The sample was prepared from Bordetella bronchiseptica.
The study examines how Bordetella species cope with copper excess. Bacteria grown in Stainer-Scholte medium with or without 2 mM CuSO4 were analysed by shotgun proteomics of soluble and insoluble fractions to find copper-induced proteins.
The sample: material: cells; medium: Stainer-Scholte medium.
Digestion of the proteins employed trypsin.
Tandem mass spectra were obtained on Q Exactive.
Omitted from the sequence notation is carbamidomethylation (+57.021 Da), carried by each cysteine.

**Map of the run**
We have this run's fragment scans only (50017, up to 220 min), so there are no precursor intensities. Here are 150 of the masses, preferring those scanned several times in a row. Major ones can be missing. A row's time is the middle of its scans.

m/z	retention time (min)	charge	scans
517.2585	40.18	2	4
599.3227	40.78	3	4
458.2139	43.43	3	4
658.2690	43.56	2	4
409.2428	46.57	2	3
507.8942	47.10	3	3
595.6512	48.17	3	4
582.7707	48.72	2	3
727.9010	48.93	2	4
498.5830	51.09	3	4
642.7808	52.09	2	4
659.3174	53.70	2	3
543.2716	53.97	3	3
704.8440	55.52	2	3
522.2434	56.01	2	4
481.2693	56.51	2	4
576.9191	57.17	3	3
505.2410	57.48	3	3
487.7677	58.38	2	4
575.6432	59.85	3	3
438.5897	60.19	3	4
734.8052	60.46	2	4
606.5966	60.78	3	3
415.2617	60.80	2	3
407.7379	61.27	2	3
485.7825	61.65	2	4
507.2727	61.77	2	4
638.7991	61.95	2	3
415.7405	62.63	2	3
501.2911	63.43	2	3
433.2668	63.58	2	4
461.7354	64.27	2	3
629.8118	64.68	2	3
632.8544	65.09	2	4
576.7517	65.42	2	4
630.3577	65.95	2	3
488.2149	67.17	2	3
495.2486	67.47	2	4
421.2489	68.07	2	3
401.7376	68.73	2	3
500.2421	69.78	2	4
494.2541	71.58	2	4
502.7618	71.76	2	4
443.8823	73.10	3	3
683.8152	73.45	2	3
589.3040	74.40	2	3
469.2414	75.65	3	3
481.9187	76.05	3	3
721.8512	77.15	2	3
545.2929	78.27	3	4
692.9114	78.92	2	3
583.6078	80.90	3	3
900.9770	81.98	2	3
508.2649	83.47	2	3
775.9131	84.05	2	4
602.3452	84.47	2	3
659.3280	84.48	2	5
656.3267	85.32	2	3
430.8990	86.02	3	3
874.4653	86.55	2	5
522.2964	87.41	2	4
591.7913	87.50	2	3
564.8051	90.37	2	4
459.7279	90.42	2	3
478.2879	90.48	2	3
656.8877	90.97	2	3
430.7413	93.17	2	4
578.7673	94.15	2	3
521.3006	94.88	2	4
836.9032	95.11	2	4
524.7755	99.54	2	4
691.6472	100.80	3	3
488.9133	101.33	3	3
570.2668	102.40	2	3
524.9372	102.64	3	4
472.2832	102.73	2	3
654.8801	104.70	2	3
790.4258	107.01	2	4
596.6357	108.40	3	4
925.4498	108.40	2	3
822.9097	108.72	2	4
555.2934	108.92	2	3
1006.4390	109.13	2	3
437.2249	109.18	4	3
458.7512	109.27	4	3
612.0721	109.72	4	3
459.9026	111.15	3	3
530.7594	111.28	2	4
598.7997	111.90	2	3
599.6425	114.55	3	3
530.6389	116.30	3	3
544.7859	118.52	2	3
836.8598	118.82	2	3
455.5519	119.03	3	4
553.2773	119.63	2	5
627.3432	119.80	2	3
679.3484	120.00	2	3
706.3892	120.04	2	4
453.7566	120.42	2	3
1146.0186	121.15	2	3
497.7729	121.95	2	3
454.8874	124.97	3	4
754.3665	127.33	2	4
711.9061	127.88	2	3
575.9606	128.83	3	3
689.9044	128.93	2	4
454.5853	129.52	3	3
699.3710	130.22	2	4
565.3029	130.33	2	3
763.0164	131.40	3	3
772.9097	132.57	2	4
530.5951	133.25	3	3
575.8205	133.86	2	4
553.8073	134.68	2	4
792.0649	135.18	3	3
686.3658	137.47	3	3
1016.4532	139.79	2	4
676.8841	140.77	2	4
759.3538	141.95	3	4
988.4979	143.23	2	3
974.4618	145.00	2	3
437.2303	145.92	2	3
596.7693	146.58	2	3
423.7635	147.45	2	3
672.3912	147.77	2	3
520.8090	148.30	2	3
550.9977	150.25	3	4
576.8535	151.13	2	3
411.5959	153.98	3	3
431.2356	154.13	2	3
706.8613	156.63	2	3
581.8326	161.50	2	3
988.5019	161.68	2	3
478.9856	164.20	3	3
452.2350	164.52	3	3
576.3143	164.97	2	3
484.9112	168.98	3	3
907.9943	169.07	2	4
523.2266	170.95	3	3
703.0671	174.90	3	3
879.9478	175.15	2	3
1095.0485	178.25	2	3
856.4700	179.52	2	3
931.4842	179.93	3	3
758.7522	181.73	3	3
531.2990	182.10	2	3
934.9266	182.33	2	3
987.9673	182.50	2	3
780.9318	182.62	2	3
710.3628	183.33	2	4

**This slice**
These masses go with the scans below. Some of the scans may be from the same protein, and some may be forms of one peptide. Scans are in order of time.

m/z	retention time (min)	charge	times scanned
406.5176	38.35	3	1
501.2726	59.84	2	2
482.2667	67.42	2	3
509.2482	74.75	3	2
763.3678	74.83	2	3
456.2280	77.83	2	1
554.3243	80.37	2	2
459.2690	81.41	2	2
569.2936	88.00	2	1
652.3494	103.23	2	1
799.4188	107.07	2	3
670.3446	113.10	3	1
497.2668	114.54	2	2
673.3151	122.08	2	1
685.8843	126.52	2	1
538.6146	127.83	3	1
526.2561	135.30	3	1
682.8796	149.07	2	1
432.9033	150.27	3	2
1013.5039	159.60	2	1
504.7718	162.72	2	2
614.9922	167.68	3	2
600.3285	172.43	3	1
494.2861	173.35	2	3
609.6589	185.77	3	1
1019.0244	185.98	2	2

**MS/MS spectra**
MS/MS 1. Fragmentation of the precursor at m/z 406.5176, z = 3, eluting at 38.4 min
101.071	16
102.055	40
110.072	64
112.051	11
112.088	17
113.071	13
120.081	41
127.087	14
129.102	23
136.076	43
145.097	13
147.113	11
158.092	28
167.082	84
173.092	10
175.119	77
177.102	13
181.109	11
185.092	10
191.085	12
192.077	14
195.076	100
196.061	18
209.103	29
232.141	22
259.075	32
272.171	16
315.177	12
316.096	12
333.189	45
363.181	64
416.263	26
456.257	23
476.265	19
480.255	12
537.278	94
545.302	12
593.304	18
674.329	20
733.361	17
Ranked matches:
1) EM[+15.9949]AHQELGMR (prob. 0.90)
Protein: Translation initiation factor IF-3 (infC, Q7WKF6)
Fragment assignments: {"y1": 175.119, "immonium H": 110.072, "y3": 363.181, "a1": 102.055, "b2-H2O": 259.075, "y1-NH3": 158.092, "y4": 476.265, "immonium R-NH3": 112.088, "y6": 733.361, "immonium Q": 101.071}

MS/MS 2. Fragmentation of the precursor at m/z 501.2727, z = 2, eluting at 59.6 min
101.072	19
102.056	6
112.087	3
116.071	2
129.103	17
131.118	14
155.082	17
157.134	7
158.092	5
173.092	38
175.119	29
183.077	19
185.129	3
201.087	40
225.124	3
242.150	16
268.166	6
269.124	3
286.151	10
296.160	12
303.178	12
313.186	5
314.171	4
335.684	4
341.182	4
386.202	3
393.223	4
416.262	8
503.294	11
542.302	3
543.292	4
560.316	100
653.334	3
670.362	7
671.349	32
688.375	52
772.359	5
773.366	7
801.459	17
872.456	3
Ranked matches:
1) EALQGSLQR (prob. 0.99)
Protein: Beta sliding clamp (dnaN, A0ABR4RHB0)
Fragment assignments: {"y5": 560.316, "y6": 688.375, "b2": 201.087, "a2": 173.092, "y6-NH3": 671.349, "y1": 175.119, "b2-H2O": 183.077, "immonium Q": 101.072, "y7": 801.459, "internal LQ": 242.150, "y2": 303.178, "b3-H2O": 296.160, "y4": 503.294, "y2-NH3": 286.151, "y3": 416.262, "internal AL-CO": 157.134, "y6-H2O": 670.362, "a1": 102.056, "internal ALQ": 313.186, "y1-NH3": 158.092, "b3": 314.171, "y6-H2O(2+)": 335.684, "y5-NH3": 543.292, "y5-H2O": 542.302, "immonium R-NH3": 112.087, "internal LQGS": 386.202, "internal AL": 185.129}

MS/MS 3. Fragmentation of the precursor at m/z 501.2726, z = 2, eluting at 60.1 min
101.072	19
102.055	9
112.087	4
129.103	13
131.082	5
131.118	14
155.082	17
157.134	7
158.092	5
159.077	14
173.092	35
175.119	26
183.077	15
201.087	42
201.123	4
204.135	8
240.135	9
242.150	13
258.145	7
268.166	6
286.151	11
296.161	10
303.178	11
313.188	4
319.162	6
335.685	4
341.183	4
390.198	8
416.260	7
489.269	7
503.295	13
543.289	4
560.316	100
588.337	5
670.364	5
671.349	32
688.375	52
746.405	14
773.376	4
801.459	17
Same precursor as scan 2. Recurring here: that scan's b2, y1, y2, y3, y4, y5, y6 and y7.
Ranked matches:
1) EALQGSLQR (prob. 0.99)
Protein: Beta sliding clamp (dnaN, A0ABR4RHB0)
Fragment assignments: {"y5": 560.316, "y6": 688.375, "b2": 201.087, "a2": 173.092, "y6-NH3": 671.349, "y1": 175.119, "immonium Q": 101.072, "y7": 801.459, "b2-H2O": 183.077, "internal LQ": 242.150, "y4": 503.295, "y2-NH3": 286.151, "y2": 303.178, "b3-H2O": 296.161, "a1": 102.055, "internal GSL-H2O": 240.135, "y3": 416.260, "internal GSL": 258.145, "y6-H2O": 670.364, "y1-NH3": 158.092, "y5-NH3": 543.289, "internal ALQ": 313.188, "internal SL": 201.123, "y6-H2O(2+)": 335.685, "immonium R-NH3": 112.087}

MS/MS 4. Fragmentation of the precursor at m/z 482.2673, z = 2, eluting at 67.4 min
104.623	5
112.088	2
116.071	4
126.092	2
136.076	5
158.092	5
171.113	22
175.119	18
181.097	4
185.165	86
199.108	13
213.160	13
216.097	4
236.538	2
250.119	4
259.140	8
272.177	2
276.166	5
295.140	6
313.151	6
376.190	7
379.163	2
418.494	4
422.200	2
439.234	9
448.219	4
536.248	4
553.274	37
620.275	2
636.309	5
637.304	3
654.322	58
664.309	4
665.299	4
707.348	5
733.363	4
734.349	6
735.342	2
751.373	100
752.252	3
Ranked matches:
1) VIPTNYTR (prob. 0.99)
Protein: Beta sliding clamp (dnaN, A0ABR4RHB0)
Fragment assignments: {"y6": 751.373, "a2": 185.165, "y5": 654.322, "y4": 553.274, "internal PT-CO": 171.113, "y1": 175.119, "b2": 213.160, "internal PT": 199.108, "y3": 439.234, "y2-NH3": 259.140, "y6(2+)": 376.190, "y6-NH3": 734.349, "internal PTN": 313.151, "internal PTN-H2O": 295.140, "y2": 276.166, "y1-NH3": 158.092, "immonium Y": 136.076, "y5-H2O": 636.309, "y6-H2O": 733.363, "internal TN": 216.097, "y4-NH3": 536.248, "internal PT-H2O": 181.097, "internal TNY": 379.163, "immonium R-NH3": 112.088, "y3-NH3": 422.200}

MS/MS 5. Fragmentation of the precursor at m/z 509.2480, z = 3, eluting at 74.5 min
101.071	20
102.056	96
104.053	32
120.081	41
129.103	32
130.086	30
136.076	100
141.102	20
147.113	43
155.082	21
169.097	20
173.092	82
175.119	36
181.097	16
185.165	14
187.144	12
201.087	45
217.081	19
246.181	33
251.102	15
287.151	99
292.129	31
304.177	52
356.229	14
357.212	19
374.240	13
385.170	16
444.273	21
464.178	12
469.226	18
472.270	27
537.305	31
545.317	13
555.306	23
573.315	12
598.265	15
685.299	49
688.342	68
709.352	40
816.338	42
Ranked matches:
1) FRPATDEGDYQVK (prob. 0.99)
Protein: Translation initiation factor IF-3 (infC, Q7WKF6)
Fragment assignments: {"immonium Y": 136.076, "b2-NH3": 287.151, "immonium E": 102.056, "internal AT": 173.092, "b6": 688.342, "b2": 304.177, "y1": 147.113, "immonium F": 120.081, "y6": 709.352, "y2": 246.181, "y1-H2O": 129.103, "y4": 537.305, "internal YQ": 292.129, "y1-NH3": 130.086, "b4": 472.270, "b5-H2O": 555.306, "a4": 444.273, "internal AT-H2O": 155.082, "internal PA-CO": 141.102, "internal PA": 169.097, "immonium Q": 101.071, "y3-NH3": 357.212, "internal TD": 217.081, "internal PATD": 385.170, "y3-H2O": 356.229, "y3": 374.240, "a5": 545.317, "b5": 573.315, "internal GDYQ": 464.178}
Likely interfering peptide: AEMSEYMR, charge 2, m/z 508.71; its peaks: y1 175.119, b2 201.087, y3 469.226, y4 598.265, y5 685.299, y6 816.338

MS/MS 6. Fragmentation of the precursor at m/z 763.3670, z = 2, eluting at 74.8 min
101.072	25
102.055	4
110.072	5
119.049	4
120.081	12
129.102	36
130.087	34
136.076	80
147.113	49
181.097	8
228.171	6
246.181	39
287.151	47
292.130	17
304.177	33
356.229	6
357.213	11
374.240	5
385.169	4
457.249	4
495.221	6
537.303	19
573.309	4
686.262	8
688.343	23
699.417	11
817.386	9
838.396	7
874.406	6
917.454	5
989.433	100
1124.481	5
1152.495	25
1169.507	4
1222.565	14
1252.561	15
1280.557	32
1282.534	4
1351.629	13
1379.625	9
Same neutral mass as scan 5, in a different charge state and at about the same time. The peaks in common include scan 5's b2, b5, b6, y1, y2, y3 and y4.
Ranked matches:
1) FRPATDEGDYQVK (prob. 0.99)
Protein: Translation initiation factor IF-3 (infC, Q7WKF6)
Fragment assignments: {"b9": 989.433, "immonium Y": 136.076, "y1": 147.113, "b2-NH3": 287.151, "y2": 246.181, "y1-H2O": 129.102, "y1-NH3": 130.087, "b2": 304.177, "b11": 1280.557, "b10": 1152.495, "immonium Q": 101.072, "b6": 688.343, "y4": 537.303, "internal YQ": 292.130, "a11": 1252.561, "y11": 1222.565, "a12": 1351.629, "immonium F": 120.081, "y3-NH3": 357.213, "b12": 1379.625, "b7": 817.386, "y7": 838.396, "y2-H2O": 228.171, "b9(2+)": 495.221, "y3-H2O": 356.229, "b8": 874.406, "y3": 374.240, "internal PATD": 385.169, "immonium E": 102.055, "b5": 573.309}

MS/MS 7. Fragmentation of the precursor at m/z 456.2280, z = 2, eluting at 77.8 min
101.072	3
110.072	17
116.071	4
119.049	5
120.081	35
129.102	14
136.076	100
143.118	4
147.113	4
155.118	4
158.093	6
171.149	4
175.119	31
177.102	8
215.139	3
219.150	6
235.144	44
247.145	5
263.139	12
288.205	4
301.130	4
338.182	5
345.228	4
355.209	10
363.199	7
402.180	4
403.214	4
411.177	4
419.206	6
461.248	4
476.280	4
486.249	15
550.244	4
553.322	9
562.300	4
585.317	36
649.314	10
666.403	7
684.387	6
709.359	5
Ranked matches:
1) YVVMPM[+15.9949]R (prob. 0.90)
2) YVVM[+15.9949]PMR (prob. 0.05)
The site of the modification is ambiguous.
Protein: Beta sliding clamp (dnaN, A0ABR4RHB0)
Fragment assignments, assuming the first: {"immonium Y": 136.076, "a2": 235.144, "y5-CH4SO": 585.317, "y1": 175.119, "y4-CH4SO": 486.249, "b2": 263.139, "y3-CH4SO": 355.209, "y5": 649.314, "y1-NH3": 158.093, "y3": 419.206, "y6-CH4SO": 684.387, "y4": 550.244, "y3-NH3": 402.180}

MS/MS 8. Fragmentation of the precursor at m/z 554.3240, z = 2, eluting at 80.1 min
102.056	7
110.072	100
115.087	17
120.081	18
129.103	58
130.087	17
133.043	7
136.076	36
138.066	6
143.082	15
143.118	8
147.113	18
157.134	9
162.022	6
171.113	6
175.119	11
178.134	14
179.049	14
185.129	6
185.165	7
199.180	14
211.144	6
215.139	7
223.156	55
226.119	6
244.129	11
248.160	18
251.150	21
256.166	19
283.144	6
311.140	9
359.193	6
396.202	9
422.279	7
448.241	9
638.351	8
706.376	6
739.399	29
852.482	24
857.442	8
Ranked matches:
1) AAILTTDKFK (prob. 0.99)
Protein: Beta sliding clamp (dnaN, A0ABR4RHB0)
Fragment assignments: {"y1-H2O": 129.103, "y6": 739.399, "y7": 852.482, "b3": 256.166, "y1": 147.113, "immonium F": 120.081, "a2": 115.087, "y1-NH3": 130.087, "b2": 143.082, "y5": 638.351, "y3": 422.279}

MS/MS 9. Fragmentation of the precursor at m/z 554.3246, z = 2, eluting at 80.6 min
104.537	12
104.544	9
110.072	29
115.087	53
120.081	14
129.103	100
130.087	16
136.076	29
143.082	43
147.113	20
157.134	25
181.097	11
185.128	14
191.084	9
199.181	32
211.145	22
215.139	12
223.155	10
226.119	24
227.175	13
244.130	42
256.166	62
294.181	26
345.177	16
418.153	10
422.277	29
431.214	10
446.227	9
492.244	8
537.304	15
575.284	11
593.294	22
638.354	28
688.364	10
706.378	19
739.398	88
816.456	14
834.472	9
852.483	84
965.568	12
The same precursor as scan 8. The peaks in common include scan 8's b2, b3, y1, y3, y5, y6 and y7.
Ranked matches:
1) AAILTTDKFK (prob. 0.99)
Protein: Beta sliding clamp (dnaN, A0ABR4RHB0)
Fragment assignments: {"y1-H2O": 129.103, "y6": 739.398, "y7": 852.483, "b3": 256.166, "a2": 115.087, "b2": 143.082, "internal DK": 244.130, "internal IL-CO": 199.181, "y3": 422.277, "y5": 638.354, "y2": 294.181, "internal AI-CO": 157.134, "y1": 147.113, "internal TDK": 345.177, "y1-NH3": 130.087, "y4": 537.304, "internal AI": 185.128, "immonium F": 120.081, "internal IL": 227.175, "y8": 965.568, "internal LT": 215.139, "internal LTTD": 431.214, "y7-H2O": 834.472, "internal TTDK": 446.227, "internal TDKF": 492.244}

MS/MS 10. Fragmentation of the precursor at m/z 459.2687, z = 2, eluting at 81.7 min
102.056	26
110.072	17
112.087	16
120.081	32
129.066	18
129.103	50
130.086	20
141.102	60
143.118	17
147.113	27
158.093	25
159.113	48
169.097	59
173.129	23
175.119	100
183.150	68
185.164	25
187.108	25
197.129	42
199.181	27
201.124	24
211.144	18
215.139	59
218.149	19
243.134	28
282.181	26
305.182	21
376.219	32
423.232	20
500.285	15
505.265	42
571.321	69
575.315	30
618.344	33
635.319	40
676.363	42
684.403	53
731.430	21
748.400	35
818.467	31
Ranked matches:
1) VSLIEASAK (prob. 0.99)
Protein: ATP synthase subunit b (atpF, Q7WEM5)
Fragment assignments: {"b2-H2O": 169.097, "y1-H2O": 129.103, "a2": 159.113, "y5": 505.265, "y6": 618.344, "y4": 376.219, "y8": 818.467, "y1": 147.113, "b3-H2O": 282.181, "immonium E": 102.056, "b2": 187.108, "y2-NH3": 201.124, "y3": 305.182, "y7": 731.430, "y1-NH3": 130.086, "y2": 218.149}

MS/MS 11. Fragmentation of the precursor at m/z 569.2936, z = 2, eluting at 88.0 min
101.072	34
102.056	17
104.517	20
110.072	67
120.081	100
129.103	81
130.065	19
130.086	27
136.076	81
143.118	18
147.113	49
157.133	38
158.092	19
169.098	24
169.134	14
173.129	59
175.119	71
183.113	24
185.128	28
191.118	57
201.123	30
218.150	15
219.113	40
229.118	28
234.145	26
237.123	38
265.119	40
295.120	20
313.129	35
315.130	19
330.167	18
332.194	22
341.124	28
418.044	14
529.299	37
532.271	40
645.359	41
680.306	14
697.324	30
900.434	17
Ranked matches:
1) LDTYIAENAK (prob. 0.99)
Protein: SAM-dependent methyltransferase (BB3763, A0A0H3LUC0)
Fragment assignments: {"immonium Y": 136.076, "y1-H2O": 129.103, "y1": 147.113, "y6": 645.359, "y5": 532.271, "a2": 201.123, "b2": 229.118, "y1-NH3": 130.086, "y3": 332.194, "internal AEN": 315.130, "b3": 330.167, "immonium E": 102.056, "y2": 218.150}

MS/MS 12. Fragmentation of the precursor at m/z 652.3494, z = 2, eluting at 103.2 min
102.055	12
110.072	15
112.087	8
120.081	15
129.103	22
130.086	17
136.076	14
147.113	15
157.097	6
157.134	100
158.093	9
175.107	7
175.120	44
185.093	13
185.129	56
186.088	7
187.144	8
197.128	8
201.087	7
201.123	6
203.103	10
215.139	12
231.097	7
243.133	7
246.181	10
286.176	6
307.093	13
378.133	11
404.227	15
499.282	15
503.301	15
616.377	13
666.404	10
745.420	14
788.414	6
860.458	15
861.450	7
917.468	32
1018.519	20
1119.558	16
Ranked matches:
1) ALTTGDELVQTR (prob. 0.99)
Protein: SAM-dependent methyltransferase (BB3763, A0A0H3LUC0)
Fragment assignments: {"a2": 157.134, "b2": 185.129, "y1": 175.120, "y8": 917.468, "y9": 1018.519, "y10": 1119.558, "y3": 404.227, "y7": 860.458, "y4": 503.301, "y6": 745.420, "internal TT-H2O": 185.093, "y5": 616.377, "immonium E": 102.055, "internal LT": 215.139, "internal TT": 203.103, "y1-NH3": 158.093, "internal LT-H2O": 197.128, "internal LT-CO": 187.144, "immonium R-NH3": 112.087, "internal EL": 243.133, "internal TT-CO": 175.107, "b3": 286.176}

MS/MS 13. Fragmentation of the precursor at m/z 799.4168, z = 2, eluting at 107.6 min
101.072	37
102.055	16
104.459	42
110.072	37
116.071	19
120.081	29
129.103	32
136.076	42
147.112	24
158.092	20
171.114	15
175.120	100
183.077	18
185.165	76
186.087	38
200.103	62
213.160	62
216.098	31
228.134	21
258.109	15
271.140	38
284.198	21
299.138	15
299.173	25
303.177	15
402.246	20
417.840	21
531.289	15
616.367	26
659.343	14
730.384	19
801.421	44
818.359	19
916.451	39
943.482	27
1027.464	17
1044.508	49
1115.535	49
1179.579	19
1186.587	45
Ranked matches:
1) IVAQAAQDAAQEVQR (prob. 0.99)
Protein: ATP synthase subunit b (atpF, Q7WEM5)
Fragment assignments: {"y1": 175.120, "a2": 185.165, "internal AQ": 200.103, "b2": 213.160, "y9": 1044.508, "y10": 1115.535, "y11": 1186.587, "y7": 801.421, "y8": 916.451, "internal AQA": 271.140, "immonium Q": 101.072, "internal VAQ": 299.173, "internal VQ": 228.134, "b3": 284.198, "y1-NH3": 158.092, "y3": 402.246, "b12-NH3": 1179.579, "y6": 730.384, "immonium E": 102.055, "internal QE": 258.109, "y2": 303.177, "internal VA": 171.114, "y4": 531.289, "y5": 659.343}

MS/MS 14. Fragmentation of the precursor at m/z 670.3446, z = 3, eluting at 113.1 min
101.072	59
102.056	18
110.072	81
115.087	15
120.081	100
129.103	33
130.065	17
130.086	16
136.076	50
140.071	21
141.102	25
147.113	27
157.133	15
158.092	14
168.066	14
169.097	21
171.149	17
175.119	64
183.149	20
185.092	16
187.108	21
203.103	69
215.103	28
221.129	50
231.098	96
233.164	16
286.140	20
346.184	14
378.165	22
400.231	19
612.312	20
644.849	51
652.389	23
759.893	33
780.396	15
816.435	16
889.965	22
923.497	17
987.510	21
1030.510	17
Ranked matches:
1) TEFLTEPGNRPDAHGVLR (prob. 0.90)
Protein: D-alanyl-D-alanine carboxypeptidase/D-alanyl-D-alanine-endopeptidase (dacB, A0ABR4R7T4)
Fragment assignments: {"immonium F": 120.081, "b2": 231.098, "immonium H": 110.072, "a2": 203.103, "y1": 175.119, "y12(2+)": 644.849, "y14(2+)": 759.893, "y6": 652.389, "y16(2+)": 889.965, "b3": 378.165, "immonium E": 102.056, "y15(2+)": 816.435, "y1-NH3": 158.092}

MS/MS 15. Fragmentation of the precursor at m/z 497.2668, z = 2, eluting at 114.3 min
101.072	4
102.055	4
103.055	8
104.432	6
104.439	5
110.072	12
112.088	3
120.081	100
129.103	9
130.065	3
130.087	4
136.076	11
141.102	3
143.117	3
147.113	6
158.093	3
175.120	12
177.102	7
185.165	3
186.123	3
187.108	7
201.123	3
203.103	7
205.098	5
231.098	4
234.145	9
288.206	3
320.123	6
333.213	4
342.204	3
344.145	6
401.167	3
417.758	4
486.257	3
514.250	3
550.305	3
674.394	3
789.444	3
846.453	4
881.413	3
Ranked matches:
1) FGDVELVSK (prob. 0.99)
Protein: Beta sliding clamp (dnaN, A0ABR4RHB0)
Fragment assignments: {"immonium F": 120.081, "y1-H2O": 129.103, "y2": 234.145, "internal VS": 187.108, "a2": 177.102, "internal DVE": 344.145, "y1": 147.113, "b3": 320.123, "b2": 205.098, "y1-NH3": 130.087, "y3": 333.213, "immonium E": 102.055, "y8": 846.453, "y7": 789.444, "internal GDVE": 401.167, "internal VEL": 342.204}

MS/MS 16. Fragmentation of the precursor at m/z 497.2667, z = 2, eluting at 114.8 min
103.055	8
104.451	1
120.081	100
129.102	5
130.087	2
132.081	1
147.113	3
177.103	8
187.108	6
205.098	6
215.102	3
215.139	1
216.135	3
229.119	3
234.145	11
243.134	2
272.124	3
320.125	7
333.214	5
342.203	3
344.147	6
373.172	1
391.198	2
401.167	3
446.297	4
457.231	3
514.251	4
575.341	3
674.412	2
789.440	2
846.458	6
The same precursor as scan 15. Recurring here: that scan's b2, b3, y1, y2, y3, y7 and y8.
Ranked matches:
1) FGDVELVSK (prob. 0.99)
Protein: Beta sliding clamp (dnaN, A0ABR4RHB0)
Fragment assignments: {"immonium F": 120.081, "y2": 234.145, "a2": 177.103, "b3": 320.125, "y8": 846.458, "internal VS": 187.108, "internal DVE": 344.147, "b2": 205.098, "y3": 333.214, "y1-H2O": 129.102, "y4": 446.297, "internal VE": 229.119, "internal GDVE": 401.167, "internal GDV": 272.124, "internal VEL": 342.203, "y1": 147.113, "internal DV": 215.102, "y5": 575.341, "y2-H2O": 216.135, "internal DVEL": 457.231, "internal EL": 243.134, "y6": 674.412, "y7": 789.440, "y1-NH3": 130.087, "y4-NH3(2+)": 215.139}

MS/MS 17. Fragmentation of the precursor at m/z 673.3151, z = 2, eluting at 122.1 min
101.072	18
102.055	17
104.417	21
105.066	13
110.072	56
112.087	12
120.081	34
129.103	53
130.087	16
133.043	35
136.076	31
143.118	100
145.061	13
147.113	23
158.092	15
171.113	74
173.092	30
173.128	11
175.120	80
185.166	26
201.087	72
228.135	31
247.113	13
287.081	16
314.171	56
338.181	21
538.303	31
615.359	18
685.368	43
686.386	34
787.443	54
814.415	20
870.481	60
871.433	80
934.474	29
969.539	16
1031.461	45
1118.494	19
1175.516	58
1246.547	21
Ranked matches:
1) VAGSCGEFSLYR (prob. 0.99)
Protein: D-alanyl-D-alanine carboxypeptidase/D-alanyl-D-alanine-endopeptidase (dacB, A0ABR4R7T4)
Fragment assignments: {"a2": 143.118, "y7": 871.433, "y1": 175.120, "b2": 171.113, "y10": 1175.516, "y8": 1031.461, "y5": 685.368, "immonium C(cam)": 133.043, "immonium F": 120.081, "immonium Y": 136.076, "y4": 538.303, "b3": 228.135, "y11": 1246.547, "y2": 338.181, "y6": 814.415, "y9": 1118.494, "immonium E": 102.055, "y1-NH3": 158.092, "internal GS": 145.061, "immonium R-NH3": 112.087}
Likely interfering peptide: AELVM[+15.9949]TANNVLR, charge 2, m/z 673.86; its peaks: b2 201.087, b3 314.171, y5 615.359, y7 787.443, y8 934.474

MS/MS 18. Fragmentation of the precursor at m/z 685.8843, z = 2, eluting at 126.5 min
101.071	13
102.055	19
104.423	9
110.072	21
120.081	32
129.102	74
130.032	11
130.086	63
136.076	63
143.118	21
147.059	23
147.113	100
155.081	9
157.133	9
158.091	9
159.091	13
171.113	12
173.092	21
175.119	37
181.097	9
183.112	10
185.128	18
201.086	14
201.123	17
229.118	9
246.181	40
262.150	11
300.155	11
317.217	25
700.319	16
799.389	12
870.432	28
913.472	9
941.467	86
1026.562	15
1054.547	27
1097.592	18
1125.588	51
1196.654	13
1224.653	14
Ranked matches:
1) EALRDDVAALAVK (prob. 0.99)
Protein: ATP synthase subunit b (atpF, Q7WEM5)
Fragment assignments: {"y1": 147.113, "b9": 941.467, "y1-H2O": 129.102, "y1-NH3": 130.086, "b11": 1125.588, "y2": 246.181, "b8": 870.432, "b10": 1054.547, "y3": 317.217, "a2": 173.092, "internal VA-CO": 143.118, "a1": 102.055, "a11": 1097.592, "internal AL": 185.128, "b6": 700.319, "a10": 1026.562, "b2": 201.086, "b12": 1224.653, "a12": 1196.654, "internal VA": 171.113, "b7": 799.389, "a9": 913.472, "internal AL-CO": 157.133}

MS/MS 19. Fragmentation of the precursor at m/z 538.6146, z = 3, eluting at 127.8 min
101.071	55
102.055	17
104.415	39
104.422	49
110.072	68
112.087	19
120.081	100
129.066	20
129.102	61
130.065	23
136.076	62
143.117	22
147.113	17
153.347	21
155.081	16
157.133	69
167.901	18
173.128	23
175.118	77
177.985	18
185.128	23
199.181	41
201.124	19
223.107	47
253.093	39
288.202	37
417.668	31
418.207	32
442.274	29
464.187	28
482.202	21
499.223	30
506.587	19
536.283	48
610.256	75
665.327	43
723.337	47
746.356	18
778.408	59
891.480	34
Ranked matches:
1) HDQTQILIETPYR (prob. 0.99)
Protein: SAM-dependent methyltransferase (BB3763, A0A0H3LUC0)
Fragment assignments: {"y1": 175.118, "b5": 610.256, "immonium H": 110.072, "immonium Y": 136.076, "y6": 778.408, "immonium Q": 101.071, "y4": 536.283, "b6": 723.337, "y5": 665.327, "b2": 253.093, "y7": 891.480, "y3-NH3": 418.207, "b4-H2O": 464.187, "b4": 482.202, "immonium R-NH3": 112.087, "immonium E": 102.055}

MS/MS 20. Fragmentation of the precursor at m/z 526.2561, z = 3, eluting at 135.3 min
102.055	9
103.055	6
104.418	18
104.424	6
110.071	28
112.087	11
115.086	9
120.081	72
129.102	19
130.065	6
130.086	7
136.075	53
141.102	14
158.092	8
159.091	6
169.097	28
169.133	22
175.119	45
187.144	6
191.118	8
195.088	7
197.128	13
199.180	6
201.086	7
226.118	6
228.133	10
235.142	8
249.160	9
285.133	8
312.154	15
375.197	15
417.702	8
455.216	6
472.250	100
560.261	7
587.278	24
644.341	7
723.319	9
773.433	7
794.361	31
Ranked matches:
1) FAFHGYAPVDPAER (prob. 0.99)
Protein: SAM-dependent methyltransferase (BB3763, A0A0H3LUC0)
Fragment assignments: {"y4": 472.250, "immonium F": 120.081, "immonium Y": 136.075, "y1": 175.119, "b7": 794.361, "internal AP": 169.097, "immonium H": 110.071, "y5": 587.278, "internal PV-CO": 169.133, "internal PVD": 312.154, "y3": 375.197, "internal AP-CO": 141.102, "internal PV": 197.128, "immonium R-NH3": 112.087, "b6": 723.319, "immonium E": 102.055, "internal FH": 285.133, "a2": 191.118, "y1-NH3": 158.092, "b5": 560.261, "internal HG": 195.088, "internal AE": 201.086}

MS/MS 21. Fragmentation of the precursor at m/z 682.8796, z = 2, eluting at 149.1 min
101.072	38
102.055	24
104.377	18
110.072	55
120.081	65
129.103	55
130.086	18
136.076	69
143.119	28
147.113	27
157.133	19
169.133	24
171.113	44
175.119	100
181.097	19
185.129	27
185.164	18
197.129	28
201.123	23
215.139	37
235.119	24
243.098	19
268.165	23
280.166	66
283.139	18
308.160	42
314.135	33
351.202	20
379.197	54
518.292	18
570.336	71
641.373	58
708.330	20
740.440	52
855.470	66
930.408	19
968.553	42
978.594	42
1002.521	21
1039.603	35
Ranked matches:
1) EPVALDVAPGQIR (prob. 0.99)
Protein: Beta sliding clamp (dnaN, A0ABR4RHB0)
Fragment assignments: {"y1": 175.119, "y5": 570.336, "y8": 855.470, "y6": 641.373, "b4-H2O": 379.197, "y7": 740.440, "y9": 968.553, "b3-H2O": 308.160, "immonium Q": 101.072, "a1": 102.055, "internal PVA": 268.165, "internal PGQ": 283.139}

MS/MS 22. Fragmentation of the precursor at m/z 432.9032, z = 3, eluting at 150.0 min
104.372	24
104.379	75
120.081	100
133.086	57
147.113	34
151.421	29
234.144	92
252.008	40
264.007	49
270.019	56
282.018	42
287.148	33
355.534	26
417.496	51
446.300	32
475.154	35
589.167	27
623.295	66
Relative to scan 15, this peptide measures about 303.17 Da heavier. Shared peaks include scan 15's y1 and y2. Moved by the same mass: scan 15's b3 to 623.295 (b5 here).
Ranked matches:
1) FRFGDVELVSK (prob. 0.90)
Protein: Beta sliding clamp (dnaN, A0ABR4RHB0)
Fragment assignments: {"immonium F": 120.081, "y2": 234.144, "b5": 623.295, "y1": 147.113, "b2-NH3": 287.148, "y4": 446.300}

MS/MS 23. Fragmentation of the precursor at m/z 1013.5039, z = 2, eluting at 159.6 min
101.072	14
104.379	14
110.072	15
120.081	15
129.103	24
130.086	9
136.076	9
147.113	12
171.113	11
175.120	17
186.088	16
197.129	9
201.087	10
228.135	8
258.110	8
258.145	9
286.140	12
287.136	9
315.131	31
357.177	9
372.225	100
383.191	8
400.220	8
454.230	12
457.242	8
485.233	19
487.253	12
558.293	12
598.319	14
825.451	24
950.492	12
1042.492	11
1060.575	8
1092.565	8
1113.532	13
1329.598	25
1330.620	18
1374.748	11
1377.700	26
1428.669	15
Ranked matches:
1) GGAEIGLVSEAGCPAVADPGAK (prob. 0.99)
Protein: SAM-dependent methyltransferase (BB3763, A0A0H3LUC0)
Fragment assignments: {"y4": 372.225, "b4": 315.131, "y14": 1329.598, "y9": 825.451, "y1-H2O": 129.103, "b6": 485.233, "b3": 186.088, "y15": 1428.669, "b7": 598.319, "y12": 1113.532, "internal PAVAD": 454.230, "y1": 147.113, "y5": 487.253, "internal VAD": 286.140, "y6": 558.293, "y11": 1042.492, "internal IG": 171.113, "internal AE": 201.087, "internal AVAD": 357.177, "y1-NH3": 130.086, "y3-NH3": 258.145, "a4": 287.136, "internal GAE": 258.110, "a6": 457.242, "internal VADP": 383.191}

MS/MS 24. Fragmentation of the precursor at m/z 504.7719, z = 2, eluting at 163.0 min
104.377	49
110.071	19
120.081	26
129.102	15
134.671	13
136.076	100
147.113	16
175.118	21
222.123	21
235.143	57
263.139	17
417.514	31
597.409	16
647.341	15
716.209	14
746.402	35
Relative to scan 7, the neutral mass is about 97.09 Da heavier. Recurring here: scan 7's b2. Moved by the same mass: that scan's y4 to 647.341 (y5 here), y5 to 746.402 (y6 here).
Ranked matches:
1) YVVMPMRI (prob. 0.60)
2) something else (prob. 0.40)
Protein: Beta sliding clamp (dnaN, A0ABR4RHB0), if the peptide is right
Fragment assignments: {"immonium Y": 136.076, "a2": 235.143, "y6": 746.402, "b2": 263.139, "y5": 647.341}

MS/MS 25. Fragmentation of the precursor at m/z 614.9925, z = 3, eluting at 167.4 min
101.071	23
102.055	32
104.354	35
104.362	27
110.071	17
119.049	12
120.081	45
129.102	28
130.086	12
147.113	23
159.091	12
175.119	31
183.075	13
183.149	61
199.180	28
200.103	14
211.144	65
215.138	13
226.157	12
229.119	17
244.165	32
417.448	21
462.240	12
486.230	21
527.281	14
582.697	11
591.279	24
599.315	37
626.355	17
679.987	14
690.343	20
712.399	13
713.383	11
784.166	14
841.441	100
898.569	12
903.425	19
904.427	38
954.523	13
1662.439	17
Ranked matches:
1) VRDDLIELAQVEAM[+15.9949]PK (prob. 0.99)
Protein: Translation initiation factor IF-3 (infC, Q7WKF6)
Fragment assignments: {"b7": 841.441, "b2-NH3(2+)": 120.081, "b5": 599.315, "y2": 244.165, "immonium E": 102.055, "y1-H2O": 129.102, "y5": 591.279, "immonium Q": 101.071, "y1": 147.113, "b4": 486.230, "y6": 690.343, "y5-CH4SO": 527.281, "b6": 712.399, "b8": 954.523, "y2-H2O": 226.157, "y1-NH3": 130.086, "y4": 462.240}

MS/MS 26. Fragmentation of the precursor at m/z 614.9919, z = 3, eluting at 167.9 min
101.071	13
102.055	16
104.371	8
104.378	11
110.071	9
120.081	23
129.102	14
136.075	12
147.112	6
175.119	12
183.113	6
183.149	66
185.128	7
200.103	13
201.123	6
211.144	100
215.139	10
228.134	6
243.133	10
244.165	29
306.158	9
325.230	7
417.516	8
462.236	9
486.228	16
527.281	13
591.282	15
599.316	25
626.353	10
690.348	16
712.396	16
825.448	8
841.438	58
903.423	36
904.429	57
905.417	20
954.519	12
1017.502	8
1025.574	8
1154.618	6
The same precursor as scan 25. The peaks in common include scan 25's b6, b7, b8, y1, y2, y4, y5 and y6.
Ranked matches:
1) VRDDLIELAQVEAM[+15.9949]PK (prob. 0.99)
Protein: Translation initiation factor IF-3 (infC, Q7WKF6)
Fragment assignments: {"b7": 841.438, "y2": 244.165, "b5": 599.316, "b4": 486.228, "b6": 712.396, "immonium E": 102.055, "y6": 690.348, "y5": 591.282, "y1-H2O": 129.102, "y5-CH4SO": 527.281, "immonium Q": 101.071, "b8": 954.519, "y6-CH4SO": 626.353, "y4": 462.236, "y8-CH4SO": 825.448, "y1": 147.112}

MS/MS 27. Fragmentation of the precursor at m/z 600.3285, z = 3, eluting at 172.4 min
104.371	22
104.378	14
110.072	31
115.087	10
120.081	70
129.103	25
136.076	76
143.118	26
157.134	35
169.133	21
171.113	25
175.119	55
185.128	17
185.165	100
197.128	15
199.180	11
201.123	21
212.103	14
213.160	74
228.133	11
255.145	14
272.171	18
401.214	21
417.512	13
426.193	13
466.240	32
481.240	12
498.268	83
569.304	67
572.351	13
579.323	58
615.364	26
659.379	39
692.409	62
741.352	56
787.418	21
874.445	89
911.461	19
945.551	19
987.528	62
Ranked matches:
1) SGALHLIPVGLGDAPPER (prob. 0.90)
Protein: SAM-dependent methyltransferase (BB3763, A0A0H3LUC0)
Fragment assignments: {"y4": 498.268, "y5": 569.304, "b7": 692.409, "b6": 579.323, "y7": 741.352, "y1": 175.119, "b5": 466.240, "immonium H": 110.072, "y3": 401.214, "b10": 945.551, "y9": 911.461, "y4-NH3": 481.240, "internal GLG": 228.133}
Likely interfering peptide: VLISGDMVLPR, charge 2, m/z 600.35; its peaks: b2 213.160, y2 272.171, y5 615.364, y7 787.418, y8 874.445, y9 987.528

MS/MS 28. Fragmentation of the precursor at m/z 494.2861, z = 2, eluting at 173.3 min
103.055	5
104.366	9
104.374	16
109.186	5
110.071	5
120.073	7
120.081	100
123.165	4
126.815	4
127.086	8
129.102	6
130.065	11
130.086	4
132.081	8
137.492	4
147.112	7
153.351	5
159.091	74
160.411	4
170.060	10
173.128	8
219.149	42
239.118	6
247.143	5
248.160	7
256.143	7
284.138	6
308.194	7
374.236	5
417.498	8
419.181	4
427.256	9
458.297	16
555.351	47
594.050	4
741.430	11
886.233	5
Ranked matches:
1) FVWPPLTK (prob. 0.99)
Protein: ATP synthase subunit b (atpF, Q7WEM5)
Fragment assignments: {"immonium F": 120.081, "immonium W": 159.091, "y5": 555.351, "a2": 219.149, "y4": 458.297, "y6": 741.430, "internal WP-CO": 256.143, "y1": 147.112, "y2": 248.160, "internal PPL": 308.194, "internal WP": 284.138, "y1-H2O": 129.102, "b2": 247.143, "y1-NH3": 130.086}

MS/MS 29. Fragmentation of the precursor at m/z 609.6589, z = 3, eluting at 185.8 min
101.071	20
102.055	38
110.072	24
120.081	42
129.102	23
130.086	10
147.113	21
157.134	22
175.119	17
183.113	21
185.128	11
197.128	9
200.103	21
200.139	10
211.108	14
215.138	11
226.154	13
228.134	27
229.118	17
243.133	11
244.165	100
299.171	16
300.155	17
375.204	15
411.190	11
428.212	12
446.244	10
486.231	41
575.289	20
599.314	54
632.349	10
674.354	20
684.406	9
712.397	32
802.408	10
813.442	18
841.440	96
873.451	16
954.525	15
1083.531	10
Against scan 26, the neutral mass is about 16.00 Da lighter. The peaks in common include that scan's b4, b5, b6, b7, b8, y1 and y2. Shifted by that mass: that scan's y4 to 446.244, y5 to 575.289, y6 to 674.354.
Ranked matches:
1) VRDDLIELAQVEAMPK (prob. 0.99)
Protein: Translation initiation factor IF-3 (infC, Q7WKF6)
Fragment assignments: {"y2": 244.165, "b7": 841.440, "b5": 599.314, "b2-NH3(2+)": 120.081, "b4": 486.231, "immonium E": 102.055, "b6": 712.397, "internal QV": 228.134, "y1-H2O": 129.102, "internal LA-CO": 157.134, "y1": 147.113, "internal AQ": 200.103, "y5": 575.289, "y6": 674.354, "immonium Q": 101.071, "a7": 813.442, "internal DL": 229.118, "internal VEA": 300.155, "internal AQV": 299.171, "y8": 873.451, "b8": 954.525, "y3": 375.204, "y2-H2O": 226.154, "internal AQVE": 428.212, "internal IE-CO": 215.138, "internal LA": 185.128, "internal IE": 243.133, "y7": 802.408, "y1-NH3": 130.086, "y4": 446.244, "internal QV-CO": 200.139, "a6": 684.406}

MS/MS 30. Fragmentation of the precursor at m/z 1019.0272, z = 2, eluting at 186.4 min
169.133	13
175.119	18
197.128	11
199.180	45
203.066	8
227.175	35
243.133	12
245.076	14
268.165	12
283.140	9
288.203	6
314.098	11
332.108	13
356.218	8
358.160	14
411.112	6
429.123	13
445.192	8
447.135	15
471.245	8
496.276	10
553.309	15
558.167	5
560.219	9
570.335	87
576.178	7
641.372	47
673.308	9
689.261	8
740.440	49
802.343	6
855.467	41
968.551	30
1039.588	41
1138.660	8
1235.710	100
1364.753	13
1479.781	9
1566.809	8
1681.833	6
Relative to scan 21, the neutral mass is about 672.30 Da heavier. Shared peaks include that scan's y1, y5, y6, y7, y8 and y9.
Ranked matches:
1) LLEDSDEPVALDVAPGQIR (prob. 0.99)
Protein: Beta sliding clamp (dnaN, A0ABR4RHB0)
Fragment assignments: {"y12": 1235.710, "y5": 570.335, "y7": 740.440, "y6": 641.372, "a2": 199.180, "y10": 1039.588, "y8": 855.467, "b2": 227.175, "y9": 968.551, "y1": 175.119, "y5-NH3": 553.309, "internal EDSD": 447.135, "internal LED": 358.160, "internal ED": 245.076, "internal PV-CO": 169.133, "y13": 1364.753, "internal EDS": 332.108, "internal PVA": 268.165, "internal LE": 243.133, "internal PV": 197.128, "internal EDS-H2O": 314.098, "internal PVALD": 496.276, "internal PGQ": 283.140, "b6": 673.308, "y14": 1479.781, "b3": 356.218, "y11": 1138.660, "y15": 1566.809, "b4": 471.245, "internal LEDS": 445.192, "internal DS": 203.066, "b7": 802.343, "y2": 288.203, "y16": 1681.833}

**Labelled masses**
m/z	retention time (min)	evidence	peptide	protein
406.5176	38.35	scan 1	EM[+15.9949]AHQELGMR	infC
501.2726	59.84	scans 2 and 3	EALQGSLQR	dnaN
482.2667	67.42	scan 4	VIPTNYTR	dnaN
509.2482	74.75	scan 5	FRPATDEGDYQVK	infC
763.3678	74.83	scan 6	FRPATDEGDYQVK	infC
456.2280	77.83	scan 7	YVVMPM[+15.9949]R (site uncertain)	dnaN
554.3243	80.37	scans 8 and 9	AAILTTDKFK	dnaN
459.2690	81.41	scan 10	VSLIEASAK	atpF
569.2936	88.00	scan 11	LDTYIAENAK	SAM-dependent methyltransferase (A0A0H3LUC0)
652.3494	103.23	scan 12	ALTTGDELVQTR	SAM-dependent methyltransferase (A0A0H3LUC0)
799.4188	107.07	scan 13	IVAQAAQDAAQEVQR	atpF
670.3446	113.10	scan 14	TEFLTEPGNRPDAHGVLR	dacB
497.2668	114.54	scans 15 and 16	FGDVELVSK	dnaN
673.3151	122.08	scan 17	VAGSCGEFSLYR	dacB
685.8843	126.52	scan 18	EALRDDVAALAVK	atpF
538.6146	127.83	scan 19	HDQTQILIETPYR	SAM-dependent methyltransferase (A0A0H3LUC0)
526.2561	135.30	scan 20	FAFHGYAPVDPAER	SAM-dependent methyltransferase (A0A0H3LUC0)
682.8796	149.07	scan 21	EPVALDVAPGQIR	dnaN
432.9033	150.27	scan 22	FRFGDVELVSK	dnaN
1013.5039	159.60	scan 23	GGAEIGLVSEAGCPAVADPGAK	SAM-dependent methyltransferase (A0A0H3LUC0)
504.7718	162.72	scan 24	YVVMPMRI (uncertain)	dnaN, if the peptide is right
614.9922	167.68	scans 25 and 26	VRDDLIELAQVEAM[+15.9949]PK	infC
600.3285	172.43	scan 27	SGALHLIPVGLGDAPPER	SAM-dependent methyltransferase (A0A0H3LUC0)
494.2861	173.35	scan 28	FVWPPLTK	atpF
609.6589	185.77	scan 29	VRDDLIELAQVEAMPK	infC
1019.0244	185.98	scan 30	LLEDSDEPVALDVAPGQIR	dnaN

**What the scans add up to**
- Scans 1, 5, 6, 25, 26 and 29: 3 peptides of Translation initiation factor IF-3 (infC, Q7WKF6). These scans cover residues 75-87, 111-120 and 125-140 of its 164 residues.
- Scans 2, 3, 4, 7, 8, 9, 15, 16, 21, 22 and 30: 8 peptides of Beta sliding clamp (dnaN, A0ABR4RHB0). These scans cover residues 210-239, 251-258, 265-283 and 364-370 of its 371 residues. Scan 24 may belong here too.
- Scans 10, 13, 18 and 28: 4 peptides of ATP synthase subunit b (atpF, Q7WEM5). These scans cover residues 24-31, 61-69, 101-115 and 118-130 of its 156 residues.
- Scans 11, 12, 19, 20, 23 and 27: 6 peptides of SAM-dependent methyltransferase (BB3763, A0A0H3LUC0). These scans cover residues 2-19, 32-41, 82-103, 138-151, 165-177 and 200-211 of its 236 residues.
- Scans 14 and 17: 2 peptides of D-alanyl-D-alanine carboxypeptidase/D-alanyl-D-alanine-endopeptidase (dacB, A0ABR4R7T4). These scans cover residues 96-113 and 250-261 of its 478 residues.